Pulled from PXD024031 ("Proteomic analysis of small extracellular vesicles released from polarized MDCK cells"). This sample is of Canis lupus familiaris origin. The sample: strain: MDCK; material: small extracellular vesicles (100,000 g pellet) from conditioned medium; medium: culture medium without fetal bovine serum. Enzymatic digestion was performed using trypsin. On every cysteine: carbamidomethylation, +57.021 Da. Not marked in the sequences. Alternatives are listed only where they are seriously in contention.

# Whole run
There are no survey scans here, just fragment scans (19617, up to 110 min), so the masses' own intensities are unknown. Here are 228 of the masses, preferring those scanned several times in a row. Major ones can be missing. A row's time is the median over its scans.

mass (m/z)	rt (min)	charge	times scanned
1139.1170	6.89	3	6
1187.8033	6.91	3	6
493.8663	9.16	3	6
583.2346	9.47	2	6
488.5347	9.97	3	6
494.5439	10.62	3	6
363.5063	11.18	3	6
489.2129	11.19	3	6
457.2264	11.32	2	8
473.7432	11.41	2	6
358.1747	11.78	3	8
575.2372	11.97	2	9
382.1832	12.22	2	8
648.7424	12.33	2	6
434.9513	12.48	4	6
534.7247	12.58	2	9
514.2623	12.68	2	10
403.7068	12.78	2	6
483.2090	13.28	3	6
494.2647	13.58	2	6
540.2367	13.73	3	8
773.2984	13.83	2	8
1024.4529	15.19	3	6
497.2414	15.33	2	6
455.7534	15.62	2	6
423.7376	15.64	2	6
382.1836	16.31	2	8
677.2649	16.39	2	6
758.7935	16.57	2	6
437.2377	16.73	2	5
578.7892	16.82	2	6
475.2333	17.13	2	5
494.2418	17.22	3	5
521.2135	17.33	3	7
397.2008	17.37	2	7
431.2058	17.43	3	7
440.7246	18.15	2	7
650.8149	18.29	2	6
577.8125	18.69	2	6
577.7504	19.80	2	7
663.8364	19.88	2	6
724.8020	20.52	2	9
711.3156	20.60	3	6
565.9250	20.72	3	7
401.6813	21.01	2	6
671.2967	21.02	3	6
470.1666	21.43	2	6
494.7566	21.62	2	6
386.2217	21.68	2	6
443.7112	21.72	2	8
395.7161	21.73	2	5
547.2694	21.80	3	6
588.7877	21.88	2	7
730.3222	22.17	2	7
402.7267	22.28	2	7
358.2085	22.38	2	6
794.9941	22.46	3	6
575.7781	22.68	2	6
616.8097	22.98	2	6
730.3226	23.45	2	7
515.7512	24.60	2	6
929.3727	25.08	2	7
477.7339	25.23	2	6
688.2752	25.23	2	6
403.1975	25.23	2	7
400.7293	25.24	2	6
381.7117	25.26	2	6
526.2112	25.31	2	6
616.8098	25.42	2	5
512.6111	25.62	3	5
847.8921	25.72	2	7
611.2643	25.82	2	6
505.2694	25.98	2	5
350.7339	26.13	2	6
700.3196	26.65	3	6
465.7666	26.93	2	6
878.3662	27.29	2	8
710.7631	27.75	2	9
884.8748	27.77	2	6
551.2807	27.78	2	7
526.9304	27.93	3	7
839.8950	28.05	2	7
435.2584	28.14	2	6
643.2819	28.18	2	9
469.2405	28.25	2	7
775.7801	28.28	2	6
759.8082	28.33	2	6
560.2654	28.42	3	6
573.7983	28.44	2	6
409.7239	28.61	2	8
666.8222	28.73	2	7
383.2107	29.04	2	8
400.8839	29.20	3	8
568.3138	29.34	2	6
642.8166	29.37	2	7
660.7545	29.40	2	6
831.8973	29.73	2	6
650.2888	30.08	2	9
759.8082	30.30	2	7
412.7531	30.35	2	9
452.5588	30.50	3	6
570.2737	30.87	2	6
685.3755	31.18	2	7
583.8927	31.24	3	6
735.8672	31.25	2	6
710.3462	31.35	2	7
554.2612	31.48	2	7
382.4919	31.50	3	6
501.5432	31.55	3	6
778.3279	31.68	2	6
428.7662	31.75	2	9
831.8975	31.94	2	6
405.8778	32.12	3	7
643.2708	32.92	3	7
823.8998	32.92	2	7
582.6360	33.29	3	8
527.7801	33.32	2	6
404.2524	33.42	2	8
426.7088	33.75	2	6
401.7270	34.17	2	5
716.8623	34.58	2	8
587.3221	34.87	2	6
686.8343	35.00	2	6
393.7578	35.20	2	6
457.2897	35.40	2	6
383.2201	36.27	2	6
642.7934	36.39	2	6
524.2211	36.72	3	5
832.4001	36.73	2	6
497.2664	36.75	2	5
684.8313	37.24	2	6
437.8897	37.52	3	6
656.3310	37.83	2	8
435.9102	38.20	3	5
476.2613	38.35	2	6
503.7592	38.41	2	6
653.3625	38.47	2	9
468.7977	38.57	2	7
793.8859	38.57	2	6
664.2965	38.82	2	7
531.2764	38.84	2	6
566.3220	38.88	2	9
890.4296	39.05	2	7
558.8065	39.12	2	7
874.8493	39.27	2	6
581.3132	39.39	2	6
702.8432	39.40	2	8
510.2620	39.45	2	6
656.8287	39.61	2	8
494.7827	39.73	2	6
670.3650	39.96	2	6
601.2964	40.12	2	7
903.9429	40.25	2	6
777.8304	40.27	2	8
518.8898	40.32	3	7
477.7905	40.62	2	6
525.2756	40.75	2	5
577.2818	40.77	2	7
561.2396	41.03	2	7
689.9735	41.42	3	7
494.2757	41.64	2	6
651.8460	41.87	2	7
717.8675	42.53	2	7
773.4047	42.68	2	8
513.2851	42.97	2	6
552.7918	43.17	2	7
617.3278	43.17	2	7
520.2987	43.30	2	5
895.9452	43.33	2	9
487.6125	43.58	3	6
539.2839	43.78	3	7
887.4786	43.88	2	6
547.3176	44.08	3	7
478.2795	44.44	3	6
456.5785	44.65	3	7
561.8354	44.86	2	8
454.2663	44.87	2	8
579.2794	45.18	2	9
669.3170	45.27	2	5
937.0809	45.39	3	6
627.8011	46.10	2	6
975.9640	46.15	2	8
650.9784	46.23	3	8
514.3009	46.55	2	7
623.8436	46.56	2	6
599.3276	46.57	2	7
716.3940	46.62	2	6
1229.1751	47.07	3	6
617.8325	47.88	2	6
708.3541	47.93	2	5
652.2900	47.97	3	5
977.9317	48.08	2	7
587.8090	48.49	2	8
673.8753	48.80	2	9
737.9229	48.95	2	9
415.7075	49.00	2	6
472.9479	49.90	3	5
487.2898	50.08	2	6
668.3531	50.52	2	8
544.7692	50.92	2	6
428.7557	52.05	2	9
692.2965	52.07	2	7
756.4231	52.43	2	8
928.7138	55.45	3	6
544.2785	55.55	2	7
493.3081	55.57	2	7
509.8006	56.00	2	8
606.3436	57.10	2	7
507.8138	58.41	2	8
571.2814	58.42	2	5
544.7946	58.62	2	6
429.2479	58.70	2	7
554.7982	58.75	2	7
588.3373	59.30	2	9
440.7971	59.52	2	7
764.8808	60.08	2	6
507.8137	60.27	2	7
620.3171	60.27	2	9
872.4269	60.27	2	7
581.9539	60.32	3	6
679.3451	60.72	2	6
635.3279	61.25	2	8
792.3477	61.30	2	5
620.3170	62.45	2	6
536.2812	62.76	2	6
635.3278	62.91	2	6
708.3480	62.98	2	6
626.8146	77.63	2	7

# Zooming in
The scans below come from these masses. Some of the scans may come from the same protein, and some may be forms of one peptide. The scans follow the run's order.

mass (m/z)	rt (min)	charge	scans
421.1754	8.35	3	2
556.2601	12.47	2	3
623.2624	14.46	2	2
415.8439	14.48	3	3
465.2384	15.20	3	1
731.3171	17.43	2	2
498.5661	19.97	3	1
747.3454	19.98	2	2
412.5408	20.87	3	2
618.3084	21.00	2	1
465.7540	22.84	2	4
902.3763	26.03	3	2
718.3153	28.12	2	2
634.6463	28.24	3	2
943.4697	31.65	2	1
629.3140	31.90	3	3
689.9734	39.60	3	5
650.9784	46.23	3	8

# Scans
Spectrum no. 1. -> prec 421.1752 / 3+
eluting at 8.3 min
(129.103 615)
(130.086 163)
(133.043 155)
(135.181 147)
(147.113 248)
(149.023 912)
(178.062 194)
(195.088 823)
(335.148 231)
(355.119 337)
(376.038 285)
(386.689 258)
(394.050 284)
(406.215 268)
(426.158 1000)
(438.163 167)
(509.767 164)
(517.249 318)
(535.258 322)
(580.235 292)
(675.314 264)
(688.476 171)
Candidate peptides:
#1 GHCAPGM[+15.9949]ECVK (prob. 95%)
Protein: Insulin-like growth factor-binding protein 7 (IGFBP7, A0A8I3P1V2)
Fragment ions: y1-H2O = 129.103; y1-NH3 = 130.086; imm. C(cam) = 133.043; y1 = 147.113; b3++ = 178.062; b2 = 195.088; b3 = 355.119; y3 = 406.215; b4 = 426.158; y4-H2O = 517.249; y4 = 535.258; b6 = 580.235; y6-CH4SO = 675.314

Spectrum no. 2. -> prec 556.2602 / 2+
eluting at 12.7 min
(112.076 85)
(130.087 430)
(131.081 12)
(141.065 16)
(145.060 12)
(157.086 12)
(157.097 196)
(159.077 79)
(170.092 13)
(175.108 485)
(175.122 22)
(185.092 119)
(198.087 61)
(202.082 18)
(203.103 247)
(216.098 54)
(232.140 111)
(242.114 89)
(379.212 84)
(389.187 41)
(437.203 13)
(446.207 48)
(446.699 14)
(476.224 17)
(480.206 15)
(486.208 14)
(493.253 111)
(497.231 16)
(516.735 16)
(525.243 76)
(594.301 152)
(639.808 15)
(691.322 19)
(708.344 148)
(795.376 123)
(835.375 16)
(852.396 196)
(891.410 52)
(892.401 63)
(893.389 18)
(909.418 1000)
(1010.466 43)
Candidate peptides:
#1 TTGGSNTNFGR (prob. 99%)
Protein: Collagen type V alpha 2 chain (COL5A2, A0A8C0N620)
Fragment ions: int. TG-CO = 131.081; int. TG-H2O = 141.065; int. GS = 145.060; int. TG = 159.077; a2 = 175.108; y1 = 175.122; b2-H2O = 185.092; int. NT-H2O = 198.087; int. SN = 202.082; b2 = 203.103; int. NT = 216.098; y2 = 232.140; b3-H2O = 242.114; y3 = 379.212; y7-H2O++ = 389.187; y9-H2O++ = 446.207; y9-NH3++ = 446.699; y4-NH3 = 476.224; y4 = 493.253; y5 = 594.301; y6-NH3 = 691.322; y6 = 708.344; y7 = 795.376; y8-NH3 = 835.375; y8 = 852.396; y9-H2O = 891.410; y9 = 909.418; y10 = 1010.466

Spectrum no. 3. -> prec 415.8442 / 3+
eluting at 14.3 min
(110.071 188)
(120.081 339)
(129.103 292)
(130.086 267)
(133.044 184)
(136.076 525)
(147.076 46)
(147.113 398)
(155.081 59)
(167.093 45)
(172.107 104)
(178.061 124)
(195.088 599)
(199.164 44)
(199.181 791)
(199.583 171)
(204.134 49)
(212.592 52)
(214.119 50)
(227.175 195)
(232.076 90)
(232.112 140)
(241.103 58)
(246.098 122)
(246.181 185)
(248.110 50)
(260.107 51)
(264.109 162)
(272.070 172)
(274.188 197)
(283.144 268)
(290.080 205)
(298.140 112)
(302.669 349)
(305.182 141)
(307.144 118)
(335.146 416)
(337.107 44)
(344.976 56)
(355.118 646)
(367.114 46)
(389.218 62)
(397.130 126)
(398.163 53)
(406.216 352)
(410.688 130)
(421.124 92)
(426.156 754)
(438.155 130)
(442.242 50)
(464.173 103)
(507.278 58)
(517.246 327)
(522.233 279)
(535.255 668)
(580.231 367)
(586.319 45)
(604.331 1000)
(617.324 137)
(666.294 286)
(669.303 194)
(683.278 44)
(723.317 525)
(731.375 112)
Against scan 1, this peptide measures about 15.99 Da lighter. The peaks in common include scan 1's b2, b3, b3++, b4, b6, y1, y3 and y4.
Candidate peptides:
#1 GHCAPGMECVK (prob. 99%)
Protein: Insulin-like growth factor-binding protein 7 (IGFBP7, A0A8I3P1V2)
Fragment ions: imm. H = 110.071; y1-H2O = 129.103; y1-NH3 = 130.086; imm. C(cam) = 133.044; y1 = 147.113; int. PG = 155.081; a2 = 167.093; b3++ = 178.061; b2 = 195.088; int. CA = 232.076; int. CV-CO = 232.112; y2 = 246.181; int. CV = 260.107; int. EC-H2O = 272.070; int. EC = 290.080; b3-H2O = 337.107; b3 = 355.118; a4 = 398.163; y3 = 406.216; y7++ = 410.688; int. MEC = 421.124; b4 = 426.156; y4-H2O = 517.246; y4 = 535.255; b6 = 580.231; y5 = 666.294; y6 = 723.317

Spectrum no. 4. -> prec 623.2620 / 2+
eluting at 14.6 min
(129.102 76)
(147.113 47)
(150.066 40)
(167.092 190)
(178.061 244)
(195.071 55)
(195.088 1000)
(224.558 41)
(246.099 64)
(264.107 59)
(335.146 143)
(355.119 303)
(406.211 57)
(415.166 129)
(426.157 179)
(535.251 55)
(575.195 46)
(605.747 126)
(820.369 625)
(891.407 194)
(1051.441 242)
The same neutral mass as scan 3, at another charge and at about the same time. Shared peaks include that scan's b2, b3, b4, y1, y3 and y4.
Candidate peptides:
#1 GHCAPGMECVK (prob. 99%)
Protein: Insulin-like growth factor-binding protein 7 (IGFBP7, A0A8I3P1V2)
Fragment ions: y1-H2O = 129.102; y1 = 147.113; a2 = 167.092; b2 = 195.088; b3 = 355.119; y3 = 406.211; int. PGME = 415.166; b4 = 426.157; y4 = 535.251; int. PGMEC = 575.195; y7 = 820.369; y8 = 891.407; y9 = 1051.441

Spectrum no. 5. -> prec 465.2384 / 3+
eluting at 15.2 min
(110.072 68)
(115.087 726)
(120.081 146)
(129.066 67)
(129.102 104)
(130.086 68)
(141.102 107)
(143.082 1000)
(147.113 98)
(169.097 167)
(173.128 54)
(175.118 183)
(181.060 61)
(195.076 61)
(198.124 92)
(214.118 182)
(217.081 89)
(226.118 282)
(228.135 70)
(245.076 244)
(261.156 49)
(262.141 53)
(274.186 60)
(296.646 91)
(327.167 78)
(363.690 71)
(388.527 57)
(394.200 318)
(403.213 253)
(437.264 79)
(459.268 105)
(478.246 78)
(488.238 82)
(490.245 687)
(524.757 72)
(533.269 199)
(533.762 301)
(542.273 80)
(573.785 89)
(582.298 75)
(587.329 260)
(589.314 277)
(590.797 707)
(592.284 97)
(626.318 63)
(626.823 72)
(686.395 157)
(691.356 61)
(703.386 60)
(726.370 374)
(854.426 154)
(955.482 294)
Candidate peptides:
#1 AAAPQTQHVSPMR (prob. 99%)
Protein: Elongation factor 1-delta (EEF1D, A0A8P0TG83)
Fragment ions: imm. H = 110.072; a2 = 115.087; int. AP-CO = 141.102; b2 = 143.082; int. AP = 169.097; y1 = 175.118; int. PQ-CO = 198.124; b3 = 214.118; int. PQ = 226.118; int. PQT = 327.167; y6++ = 363.690; b8-H2O++ = 394.200; y3 = 403.213; y8++ = 478.246; y4 = 490.245; y9-H2O++ = 533.269; y9-NH3++ = 533.762; y9++ = 542.273; y5 = 589.314; y10++ = 590.797; int. PQTQH = 592.284; y11++ = 626.318; y11++ M+1 = 626.823; int. PQTQHV = 691.356; y6 = 726.370; y7 = 854.426; y8 = 955.482

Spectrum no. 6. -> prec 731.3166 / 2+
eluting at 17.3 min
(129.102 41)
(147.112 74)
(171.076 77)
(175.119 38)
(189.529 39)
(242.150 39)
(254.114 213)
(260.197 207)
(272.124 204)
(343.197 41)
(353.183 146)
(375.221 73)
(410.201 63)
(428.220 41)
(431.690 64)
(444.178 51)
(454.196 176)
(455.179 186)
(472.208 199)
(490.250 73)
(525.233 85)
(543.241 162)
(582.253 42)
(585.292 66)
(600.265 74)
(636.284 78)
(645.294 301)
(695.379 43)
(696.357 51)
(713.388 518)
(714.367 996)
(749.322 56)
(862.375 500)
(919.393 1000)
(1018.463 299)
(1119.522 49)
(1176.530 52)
Candidate peptides:
#1 GDP[+15.9949]GTVGP[+15.9949]P[+15.9949]GSMGER (prob. 70%)
Protein: Collagen type V alpha 2 chain (COL5A2, A0A8C0N620), if the peptide is right
Fragment ions: int. P[+15.9949]G = 171.076; y1 = 175.119; int. P[+15.9949]GT-H2O = 254.114; int. P[+15.9949]GT = 272.124; y8++ = 431.690; b5 = 444.178; b6-H2O = 525.233; b6 = 543.241; b7-H2O = 582.253; b7 = 600.265; y6 = 636.284; y13++ = 645.294; y7 = 749.322; y8 = 862.375; y9 = 919.393; y10 = 1018.463; y11 = 1119.522; y12 = 1176.530

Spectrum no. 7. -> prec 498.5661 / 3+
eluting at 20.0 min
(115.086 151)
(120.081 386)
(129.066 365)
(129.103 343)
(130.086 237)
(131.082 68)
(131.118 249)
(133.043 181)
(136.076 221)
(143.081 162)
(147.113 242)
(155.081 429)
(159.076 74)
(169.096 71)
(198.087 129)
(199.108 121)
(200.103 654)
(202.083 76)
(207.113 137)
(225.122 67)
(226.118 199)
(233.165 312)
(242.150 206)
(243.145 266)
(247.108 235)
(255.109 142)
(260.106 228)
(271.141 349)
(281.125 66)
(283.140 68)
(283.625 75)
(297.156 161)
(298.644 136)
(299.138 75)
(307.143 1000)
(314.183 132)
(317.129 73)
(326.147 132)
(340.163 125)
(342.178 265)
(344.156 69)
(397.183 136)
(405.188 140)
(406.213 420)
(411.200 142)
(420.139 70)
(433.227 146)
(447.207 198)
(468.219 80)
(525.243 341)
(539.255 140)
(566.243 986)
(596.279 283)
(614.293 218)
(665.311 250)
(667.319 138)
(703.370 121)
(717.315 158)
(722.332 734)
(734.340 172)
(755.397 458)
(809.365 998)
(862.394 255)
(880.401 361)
Candidate peptides:
#1 AGAAAGGSAASGVCVCK (prob. 99%)
Protein: Insulin-like growth factor-binding protein 7 (IGFBP7, A0A8I3P1V2)
Fragment ions: int. AA-CO = 115.086; b2 = 129.066; y1-H2O = 129.103; y1-NH3 = 130.086; int. SA-CO = 131.082; imm. C(cam) = 133.043; int. AA = 143.081; y1 = 147.113; int. SA = 159.076; b3 = 200.103; int. GGS = 202.083; a4 = 243.145; int. VC = 260.106; b4 = 271.141; y4++ = 283.625; y2 = 307.143; a5 = 314.183; int. GVC = 317.129; b5 = 342.178; y7++ = 405.188; y3 = 406.213; int. CVC = 420.139; b8-H2O = 525.243; y4 = 566.243; b9-H2O = 596.279; b9 = 614.293; y5 = 665.311; b10-H2O = 667.319; y6 = 722.332; y7 = 809.365; y8-H2O = 862.394; y8 = 880.401

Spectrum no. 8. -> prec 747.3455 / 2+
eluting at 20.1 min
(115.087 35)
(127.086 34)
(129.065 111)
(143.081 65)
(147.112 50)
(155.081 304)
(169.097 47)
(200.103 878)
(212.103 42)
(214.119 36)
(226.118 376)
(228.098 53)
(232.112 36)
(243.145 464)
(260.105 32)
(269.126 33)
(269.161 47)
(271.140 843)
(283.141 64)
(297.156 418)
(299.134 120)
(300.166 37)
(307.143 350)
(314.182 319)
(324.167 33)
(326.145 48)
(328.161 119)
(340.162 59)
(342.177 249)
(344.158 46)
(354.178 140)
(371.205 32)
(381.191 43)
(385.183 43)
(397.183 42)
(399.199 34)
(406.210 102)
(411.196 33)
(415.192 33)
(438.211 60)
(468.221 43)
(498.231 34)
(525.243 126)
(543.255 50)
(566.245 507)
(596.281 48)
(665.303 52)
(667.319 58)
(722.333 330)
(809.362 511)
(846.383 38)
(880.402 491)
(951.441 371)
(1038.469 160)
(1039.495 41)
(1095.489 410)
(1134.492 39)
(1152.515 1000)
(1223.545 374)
Same neutral mass as scan 7, at another charge and at about the same time. The peaks in common include that scan's y1, y2, y3, y4, y5, y6, y7 and y8.
Candidate peptides:
#1 AGAAAGGSAASGVCVCK (prob. 99%)
Protein: Insulin-like growth factor-binding protein 7 (IGFBP7, A0A8I3P1V2)
Fragment ions: int. AA-CO = 115.087; b2 = 129.065; int. AA = 143.081; y1 = 147.112; b3 = 200.103; int. AAA = 214.119; int. VC-CO = 232.112; a4 = 243.145; int. VC = 260.105; b4 = 271.140; y2 = 307.143; a5 = 314.182; b5-H2O = 324.167; b5 = 342.177; a6 = 371.205; b6-H2O = 381.191; b6 = 399.199; y3 = 406.210; b7-H2O = 438.211; b8-H2O = 525.243; b8 = 543.255; y4 = 566.245; b9-H2O = 596.281; y5 = 665.303; b10-H2O = 667.319; y6 = 722.333; y7 = 809.362; y8 = 880.402; y9 = 951.441; y10 = 1038.469; y11 = 1095.489; y12-H2O = 1134.492; y12 = 1152.515; y13 = 1223.545

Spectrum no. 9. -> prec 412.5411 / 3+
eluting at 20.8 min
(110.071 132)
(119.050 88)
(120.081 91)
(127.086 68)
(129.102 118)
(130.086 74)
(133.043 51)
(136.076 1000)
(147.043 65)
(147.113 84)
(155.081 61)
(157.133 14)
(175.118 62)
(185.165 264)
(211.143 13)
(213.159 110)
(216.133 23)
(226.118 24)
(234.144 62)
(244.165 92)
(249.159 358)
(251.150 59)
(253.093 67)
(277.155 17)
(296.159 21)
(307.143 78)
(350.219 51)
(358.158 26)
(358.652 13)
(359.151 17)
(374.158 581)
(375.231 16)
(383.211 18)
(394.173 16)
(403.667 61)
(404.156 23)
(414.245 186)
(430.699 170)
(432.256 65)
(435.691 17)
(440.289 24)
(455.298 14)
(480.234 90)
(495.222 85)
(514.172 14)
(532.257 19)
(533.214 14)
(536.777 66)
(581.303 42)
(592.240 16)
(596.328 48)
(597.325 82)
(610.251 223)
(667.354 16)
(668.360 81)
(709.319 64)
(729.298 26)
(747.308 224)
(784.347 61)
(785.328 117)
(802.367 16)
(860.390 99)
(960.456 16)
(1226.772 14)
Candidate peptides:
#1 YIVLHDTCSK (prob. 99%)
Protein: Collagen type V alpha 2 chain (COL5A2, A0A8C0N620)
Fragment ions: imm. H = 110.071; y1-H2O = 129.102; y1-NH3 = 130.086; imm. C(cam) = 133.043; imm. Y = 136.076; y1 = 147.113; int. IV-CO = 185.165; int. IV = 213.159; y2-H2O = 216.133; y2 = 234.144; a2 = 249.159; int. LH = 251.150; int. HD = 253.093; b2 = 277.155; int. VLH = 350.219; y6++ = 374.158; y3 = 394.173; y7++ = 430.699; y8++ = 480.234; y4 = 495.222; int. HDTC = 514.172; y9++ = 536.777; y5-H2O = 592.240; y5 = 610.251; y6-H2O = 729.298; y6 = 747.308; y7 = 860.390

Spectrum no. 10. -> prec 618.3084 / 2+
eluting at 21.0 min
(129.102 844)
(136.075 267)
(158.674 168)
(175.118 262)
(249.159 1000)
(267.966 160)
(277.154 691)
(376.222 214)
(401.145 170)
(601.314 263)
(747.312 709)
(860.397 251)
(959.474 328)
The same neutral mass as scan 9, in a different charge state and at about the same time. Recurring here: that scan's b2, y6 and y7.
Candidate peptides:
#1 YIVLHDTCSK (prob. 90%)
Protein: Collagen type V alpha 2 chain (COL5A2, A0A8C0N620)
Fragment ions: y1-H2O = 129.102; imm. Y = 136.075; a2 = 249.159; b2 = 277.154; b3 = 376.222; y6 = 747.312; y7 = 860.397; y8 = 959.474

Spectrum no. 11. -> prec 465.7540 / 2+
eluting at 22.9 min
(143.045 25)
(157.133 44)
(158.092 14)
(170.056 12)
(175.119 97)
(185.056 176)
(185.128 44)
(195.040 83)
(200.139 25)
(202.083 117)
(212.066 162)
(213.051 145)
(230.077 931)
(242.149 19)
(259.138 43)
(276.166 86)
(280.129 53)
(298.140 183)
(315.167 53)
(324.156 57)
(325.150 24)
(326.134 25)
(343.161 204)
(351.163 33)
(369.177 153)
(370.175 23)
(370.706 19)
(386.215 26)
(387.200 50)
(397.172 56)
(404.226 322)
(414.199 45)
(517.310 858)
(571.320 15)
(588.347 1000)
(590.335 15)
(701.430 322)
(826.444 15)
Candidate peptides:
#1 DNLAIQTR (prob. 99%)
Protein: Insulin-like growth factor-binding protein 7 (IGFBP7, A0A8I3P1V2)
Fragment ions: int. LA-CO = 157.133; y1-NH3 = 158.092; y1 = 175.119; int. LA = 185.128; a2 = 202.083; b2-H2O = 212.066; b2-NH3 = 213.051; b2 = 230.077; int. IQ = 242.149; y2-NH3 = 259.138; y2 = 276.166; a3 = 315.167; b3-H2O = 325.150; b3-NH3 = 326.134; b3 = 343.161; y3-H2O = 386.215; y3-NH3 = 387.200; b4-NH3 = 397.172; y3 = 404.226; b4 = 414.199; y4 = 517.310; y5-NH3 = 571.320; y5 = 588.347; y6 = 701.430

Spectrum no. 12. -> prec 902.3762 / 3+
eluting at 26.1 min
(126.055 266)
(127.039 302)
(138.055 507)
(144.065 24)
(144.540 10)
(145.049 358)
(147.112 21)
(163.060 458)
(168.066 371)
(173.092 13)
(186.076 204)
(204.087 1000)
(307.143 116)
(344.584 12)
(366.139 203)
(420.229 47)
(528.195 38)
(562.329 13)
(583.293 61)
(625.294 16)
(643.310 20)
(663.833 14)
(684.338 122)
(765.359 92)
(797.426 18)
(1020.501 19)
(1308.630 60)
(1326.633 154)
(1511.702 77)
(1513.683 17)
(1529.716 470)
Candidate peptides:
#1 EASQN[+1378.4757]ITYICK (prob. 90%)
Protein: Collagen type V alpha 2 chain (COL5A2, A0A8C0N620)
Fragment ions: oxonium HexNAc fragment = 138.055; oxonium HexNAc fragment = 144.065; y1 = 147.112; oxonium HexNAc-2H2O = 168.066; a2 = 173.092; oxonium HexNAc-H2O = 186.076; oxonium HexNAc = 204.087; y2 = 307.143; oxonium HexHexNAc = 366.139; y3 = 420.229; oxonium Hex2HexNAc = 528.195; y4 = 583.293; b6-H2O = 625.294; b6 = 643.310; y5 = 684.338; Y1++ = 765.359; y6 = 797.426; b9 = 1020.501; Y0 = 1326.633; Y1 = 1529.716

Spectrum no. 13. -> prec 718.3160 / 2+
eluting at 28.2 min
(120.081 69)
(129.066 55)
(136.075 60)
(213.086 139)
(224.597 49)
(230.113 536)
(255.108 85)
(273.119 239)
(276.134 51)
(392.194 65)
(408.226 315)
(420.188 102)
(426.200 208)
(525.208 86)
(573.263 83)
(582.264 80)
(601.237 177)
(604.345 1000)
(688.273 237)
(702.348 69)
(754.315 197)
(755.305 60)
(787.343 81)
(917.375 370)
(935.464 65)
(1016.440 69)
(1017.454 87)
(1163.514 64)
Candidate peptides:
#1 GSQFVYGDHQSPN (prob. 99%)
Protein: Collagen type V alpha 2 chain (COL5A2, A0A8C0N620)
Fragment ions: imm. F = 120.081; imm. Y = 136.075; y2-NH3 = 213.086; y2 = 230.113; b3-H2O = 255.108; b3 = 273.119; int. QF = 276.134; a4 = 392.194; b4 = 420.188; y5 = 582.264; y7 = 754.315; y8 = 917.375; y9 = 1016.440; y10 = 1163.514

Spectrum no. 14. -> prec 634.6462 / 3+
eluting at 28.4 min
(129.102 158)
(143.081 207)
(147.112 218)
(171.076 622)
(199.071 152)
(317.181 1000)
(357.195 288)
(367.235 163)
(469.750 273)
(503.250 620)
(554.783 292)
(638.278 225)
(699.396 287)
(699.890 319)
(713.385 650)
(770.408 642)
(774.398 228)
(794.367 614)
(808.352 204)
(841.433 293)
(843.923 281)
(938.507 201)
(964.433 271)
Candidate peptides:
#1 VGP[+15.9949]P[+15.9949]GP[+15.9949]P[+15.9949]GAP[+15.9949]GPAGPLGEP[+15.9949]GK (prob. 35%)
Protein: Collagen type V alpha 2 chain (COL5A2, A0A8C0N620), if the peptide is right
Fragment ions: a2 = 129.102; int. GP[+15.9949]-CO = 143.081; y1 = 147.112; int. GP[+15.9949] = 171.076; y3 = 317.181; y7++ = 357.195; y10++ = 469.750; y5 = 503.250; y12++ = 554.783; y7 = 713.385; y8 = 770.408; b9 = 794.367; y9 = 841.433; y10 = 938.507; b11 = 964.433

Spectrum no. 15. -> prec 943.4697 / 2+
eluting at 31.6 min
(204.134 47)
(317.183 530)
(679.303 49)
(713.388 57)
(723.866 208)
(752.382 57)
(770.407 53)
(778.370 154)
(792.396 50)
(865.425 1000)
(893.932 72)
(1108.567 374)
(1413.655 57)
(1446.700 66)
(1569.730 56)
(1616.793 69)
Candidate peptides:
#1 VGP[+15.9949]P[+15.9949]GPP[+15.9949]GAP[+15.9949]GPAGPLGEP[+15.9949]GK (prob. 65%)
Protein: Collagen type V alpha 2 chain (COL5A2, A0A8C0N620), if the peptide is right
Fragment ions: y2 = 204.134; y3 = 317.183; y7 = 713.388; y16++ = 723.866; y17++ = 752.382; y8 = 770.407; b9 = 778.370; y19++ = 865.425; y20++ = 893.932; y12 = 1108.567; y18 = 1616.793

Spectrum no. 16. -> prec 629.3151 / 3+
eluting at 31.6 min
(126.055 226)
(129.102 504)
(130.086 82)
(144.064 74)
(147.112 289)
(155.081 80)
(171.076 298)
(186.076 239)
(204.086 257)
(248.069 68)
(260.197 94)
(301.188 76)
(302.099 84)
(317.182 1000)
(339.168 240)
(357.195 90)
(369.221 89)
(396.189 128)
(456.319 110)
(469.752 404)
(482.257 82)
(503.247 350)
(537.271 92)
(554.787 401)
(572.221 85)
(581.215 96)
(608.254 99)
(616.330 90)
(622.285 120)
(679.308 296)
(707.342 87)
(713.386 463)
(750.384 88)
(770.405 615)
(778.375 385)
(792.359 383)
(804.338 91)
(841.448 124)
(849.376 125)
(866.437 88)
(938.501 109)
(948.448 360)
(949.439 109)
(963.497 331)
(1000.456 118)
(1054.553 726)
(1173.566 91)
Candidate peptides:
#1 VGP[+15.9949]P[+15.9949]GPP[+15.9949]GAP[+15.9949]GPAGPLGEP[+15.9949]GK (prob. 35%)
#2 VGPP[+15.9949]GP[+15.9949]P[+15.9949]GAP[+15.9949]GPAGPLGEP[+15.9949]GK (prob. 35%)
Too few site-determining ions to place the modification firmly.
Protein: Collagen type V alpha 2 chain (COL5A2, A0A8C0N620), if the peptide is right
Fragment ions (top candidate): a2 = 129.102; y1-NH3 = 130.086; y1 = 147.112; int. GP = 155.081; int. GP[+15.9949] = 171.076; y3 = 317.182; int. PP[+15.9949]GA = 339.168; y7++ = 357.195; int. P[+15.9949]GPAG = 396.189; y10++ = 469.752; y5 = 503.247; b6 = 537.271; y12++ = 554.787; y6 = 616.330; b8 = 707.342; y7 = 713.386; a9 = 750.384; y8 = 770.405; b9 = 778.375; y9 = 841.448; y10 = 938.501; b11 = 948.448; b14 = 1173.566

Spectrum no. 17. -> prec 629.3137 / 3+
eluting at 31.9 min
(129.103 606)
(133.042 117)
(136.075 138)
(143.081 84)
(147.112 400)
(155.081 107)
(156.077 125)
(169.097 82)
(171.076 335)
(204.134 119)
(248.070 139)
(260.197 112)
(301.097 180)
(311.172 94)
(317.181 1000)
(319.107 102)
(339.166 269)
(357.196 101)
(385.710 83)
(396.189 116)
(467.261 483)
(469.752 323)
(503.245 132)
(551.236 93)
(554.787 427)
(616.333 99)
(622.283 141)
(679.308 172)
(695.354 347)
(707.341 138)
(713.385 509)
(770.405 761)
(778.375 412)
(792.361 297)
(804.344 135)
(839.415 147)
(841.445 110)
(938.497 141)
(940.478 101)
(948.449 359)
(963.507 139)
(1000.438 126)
Candidate peptides:
#1 VGP[+15.9949]P[+15.9949]GPP[+15.9949]GAP[+15.9949]GPAGPLGEP[+15.9949]GK (prob. 35%)
#2 VGPP[+15.9949]GP[+15.9949]P[+15.9949]GAP[+15.9949]GPAGPLGEP[+15.9949]GK (prob. 35%)
Too few site-determining ions to place the modification firmly.
Protein: Collagen type V alpha 2 chain (COL5A2, A0A8C0N620), if the peptide is right
Fragment ions (top candidate): a2 = 129.103; int. GP[+15.9949]-CO = 143.081; y1 = 147.112; int. GP = 155.081; int. PA = 169.097; int. GP[+15.9949] = 171.076; y2 = 204.134; y3 = 317.181; int. PP[+15.9949]GA = 339.166; y7++ = 357.196; y8++ = 385.710; int. P[+15.9949]GPAG = 396.189; y10++ = 469.752; y5 = 503.245; y12++ = 554.787; y6 = 616.333; b8 = 707.341; y7 = 713.385; y8 = 770.405; b9 = 778.375; y9 = 841.445; y10 = 938.497; b11 = 948.449

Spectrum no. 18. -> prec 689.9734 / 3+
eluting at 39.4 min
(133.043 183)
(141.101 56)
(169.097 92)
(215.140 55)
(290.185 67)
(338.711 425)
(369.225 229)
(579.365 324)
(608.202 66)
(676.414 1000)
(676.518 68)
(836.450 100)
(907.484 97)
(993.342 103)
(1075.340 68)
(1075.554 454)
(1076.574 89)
Candidate peptides:
#1 SSSDACGPCAPAACPPLPPR (prob. 90%)
Protein: Insulin-like growth factor-binding protein 7 (IGFBP7, A0A8I3P1V2)
Fragment ions: imm. C(cam) = 133.043; int. AP-CO = 141.101; int. AP = 169.097; y5++ = 290.185; y6++ = 338.711; y3 = 369.225; y5 = 579.365; b6 = 608.202; y6 = 676.414; y7 = 836.450; y8 = 907.484; b10 = 993.342

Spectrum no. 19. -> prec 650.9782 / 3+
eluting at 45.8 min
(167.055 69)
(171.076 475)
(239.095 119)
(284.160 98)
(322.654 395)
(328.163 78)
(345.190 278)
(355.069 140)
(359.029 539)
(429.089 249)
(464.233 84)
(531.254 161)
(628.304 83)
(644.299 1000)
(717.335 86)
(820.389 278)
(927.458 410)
Candidate peptides: not identified

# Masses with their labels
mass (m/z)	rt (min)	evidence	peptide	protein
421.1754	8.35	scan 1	GHCAPGM[+15.9949]ECVK	IGFBP7
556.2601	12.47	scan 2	TTGGSNTNFGR	COL5A2
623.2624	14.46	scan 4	GHCAPGMECVK	IGFBP7
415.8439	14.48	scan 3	GHCAPGMECVK	IGFBP7
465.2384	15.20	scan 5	AAAPQTQHVSPMR	EEF1D
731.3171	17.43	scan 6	GDP[+15.9949]GTVGP[+15.9949]P[+15.9949]GSMGER (uncertain)	COL5A2, if the peptide is right
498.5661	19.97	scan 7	AGAAAGGSAASGVCVCK	IGFBP7
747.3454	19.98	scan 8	AGAAAGGSAASGVCVCK	IGFBP7
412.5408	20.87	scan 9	YIVLHDTCSK	COL5A2
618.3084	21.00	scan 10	YIVLHDTCSK	COL5A2
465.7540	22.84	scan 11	DNLAIQTR	IGFBP7
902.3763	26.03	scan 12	EASQN[+1378.4757]ITYICK	COL5A2
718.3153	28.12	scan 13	GSQFVYGDHQSPN	COL5A2
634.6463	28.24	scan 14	VGP[+15.9949]P[+15.9949]GP[+15.9949]P[+15.9949]GAP[+15.9949]GPAGPLGEP[+15.9949]GK (only a guess)	COL5A2, if the peptide is right
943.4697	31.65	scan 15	VGP[+15.9949]P[+15.9949]GPP[+15.9949]GAP[+15.9949]GPAGPLGEP[+15.9949]GK (uncertain)	COL5A2, if the peptide is right
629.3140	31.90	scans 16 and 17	VGP[+15.9949]P[+15.9949]GPP[+15.9949]GAP[+15.9949]GPAGPLGEP[+15.9949]GK (only a guess)	COL5A2, if the peptide is right
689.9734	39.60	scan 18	SSSDACGPCAPAACPPLPPR	IGFBP7
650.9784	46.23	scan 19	no label	-

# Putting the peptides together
- Scans 1, 3, 4, 7, 8, 11 and 18: 4 peptides of Insulin-like growth factor-binding protein 7 (IGFBP7, A0A8I3P1V2). These scans cover residues 27-46, 79-89, 98-114 and 214-221 of its 304 residues.
- Scans 2, 9, 10, 12 and 13: 4 peptides of Collagen type V alpha 2 chain (COL5A2, A0A8C0N620). These scans cover residues 99-109, 1369-1381, 1396-1406 and 1443-1452 of its 1499 residues. Scans 6, 14, 15, 16 and 17 may belong here too.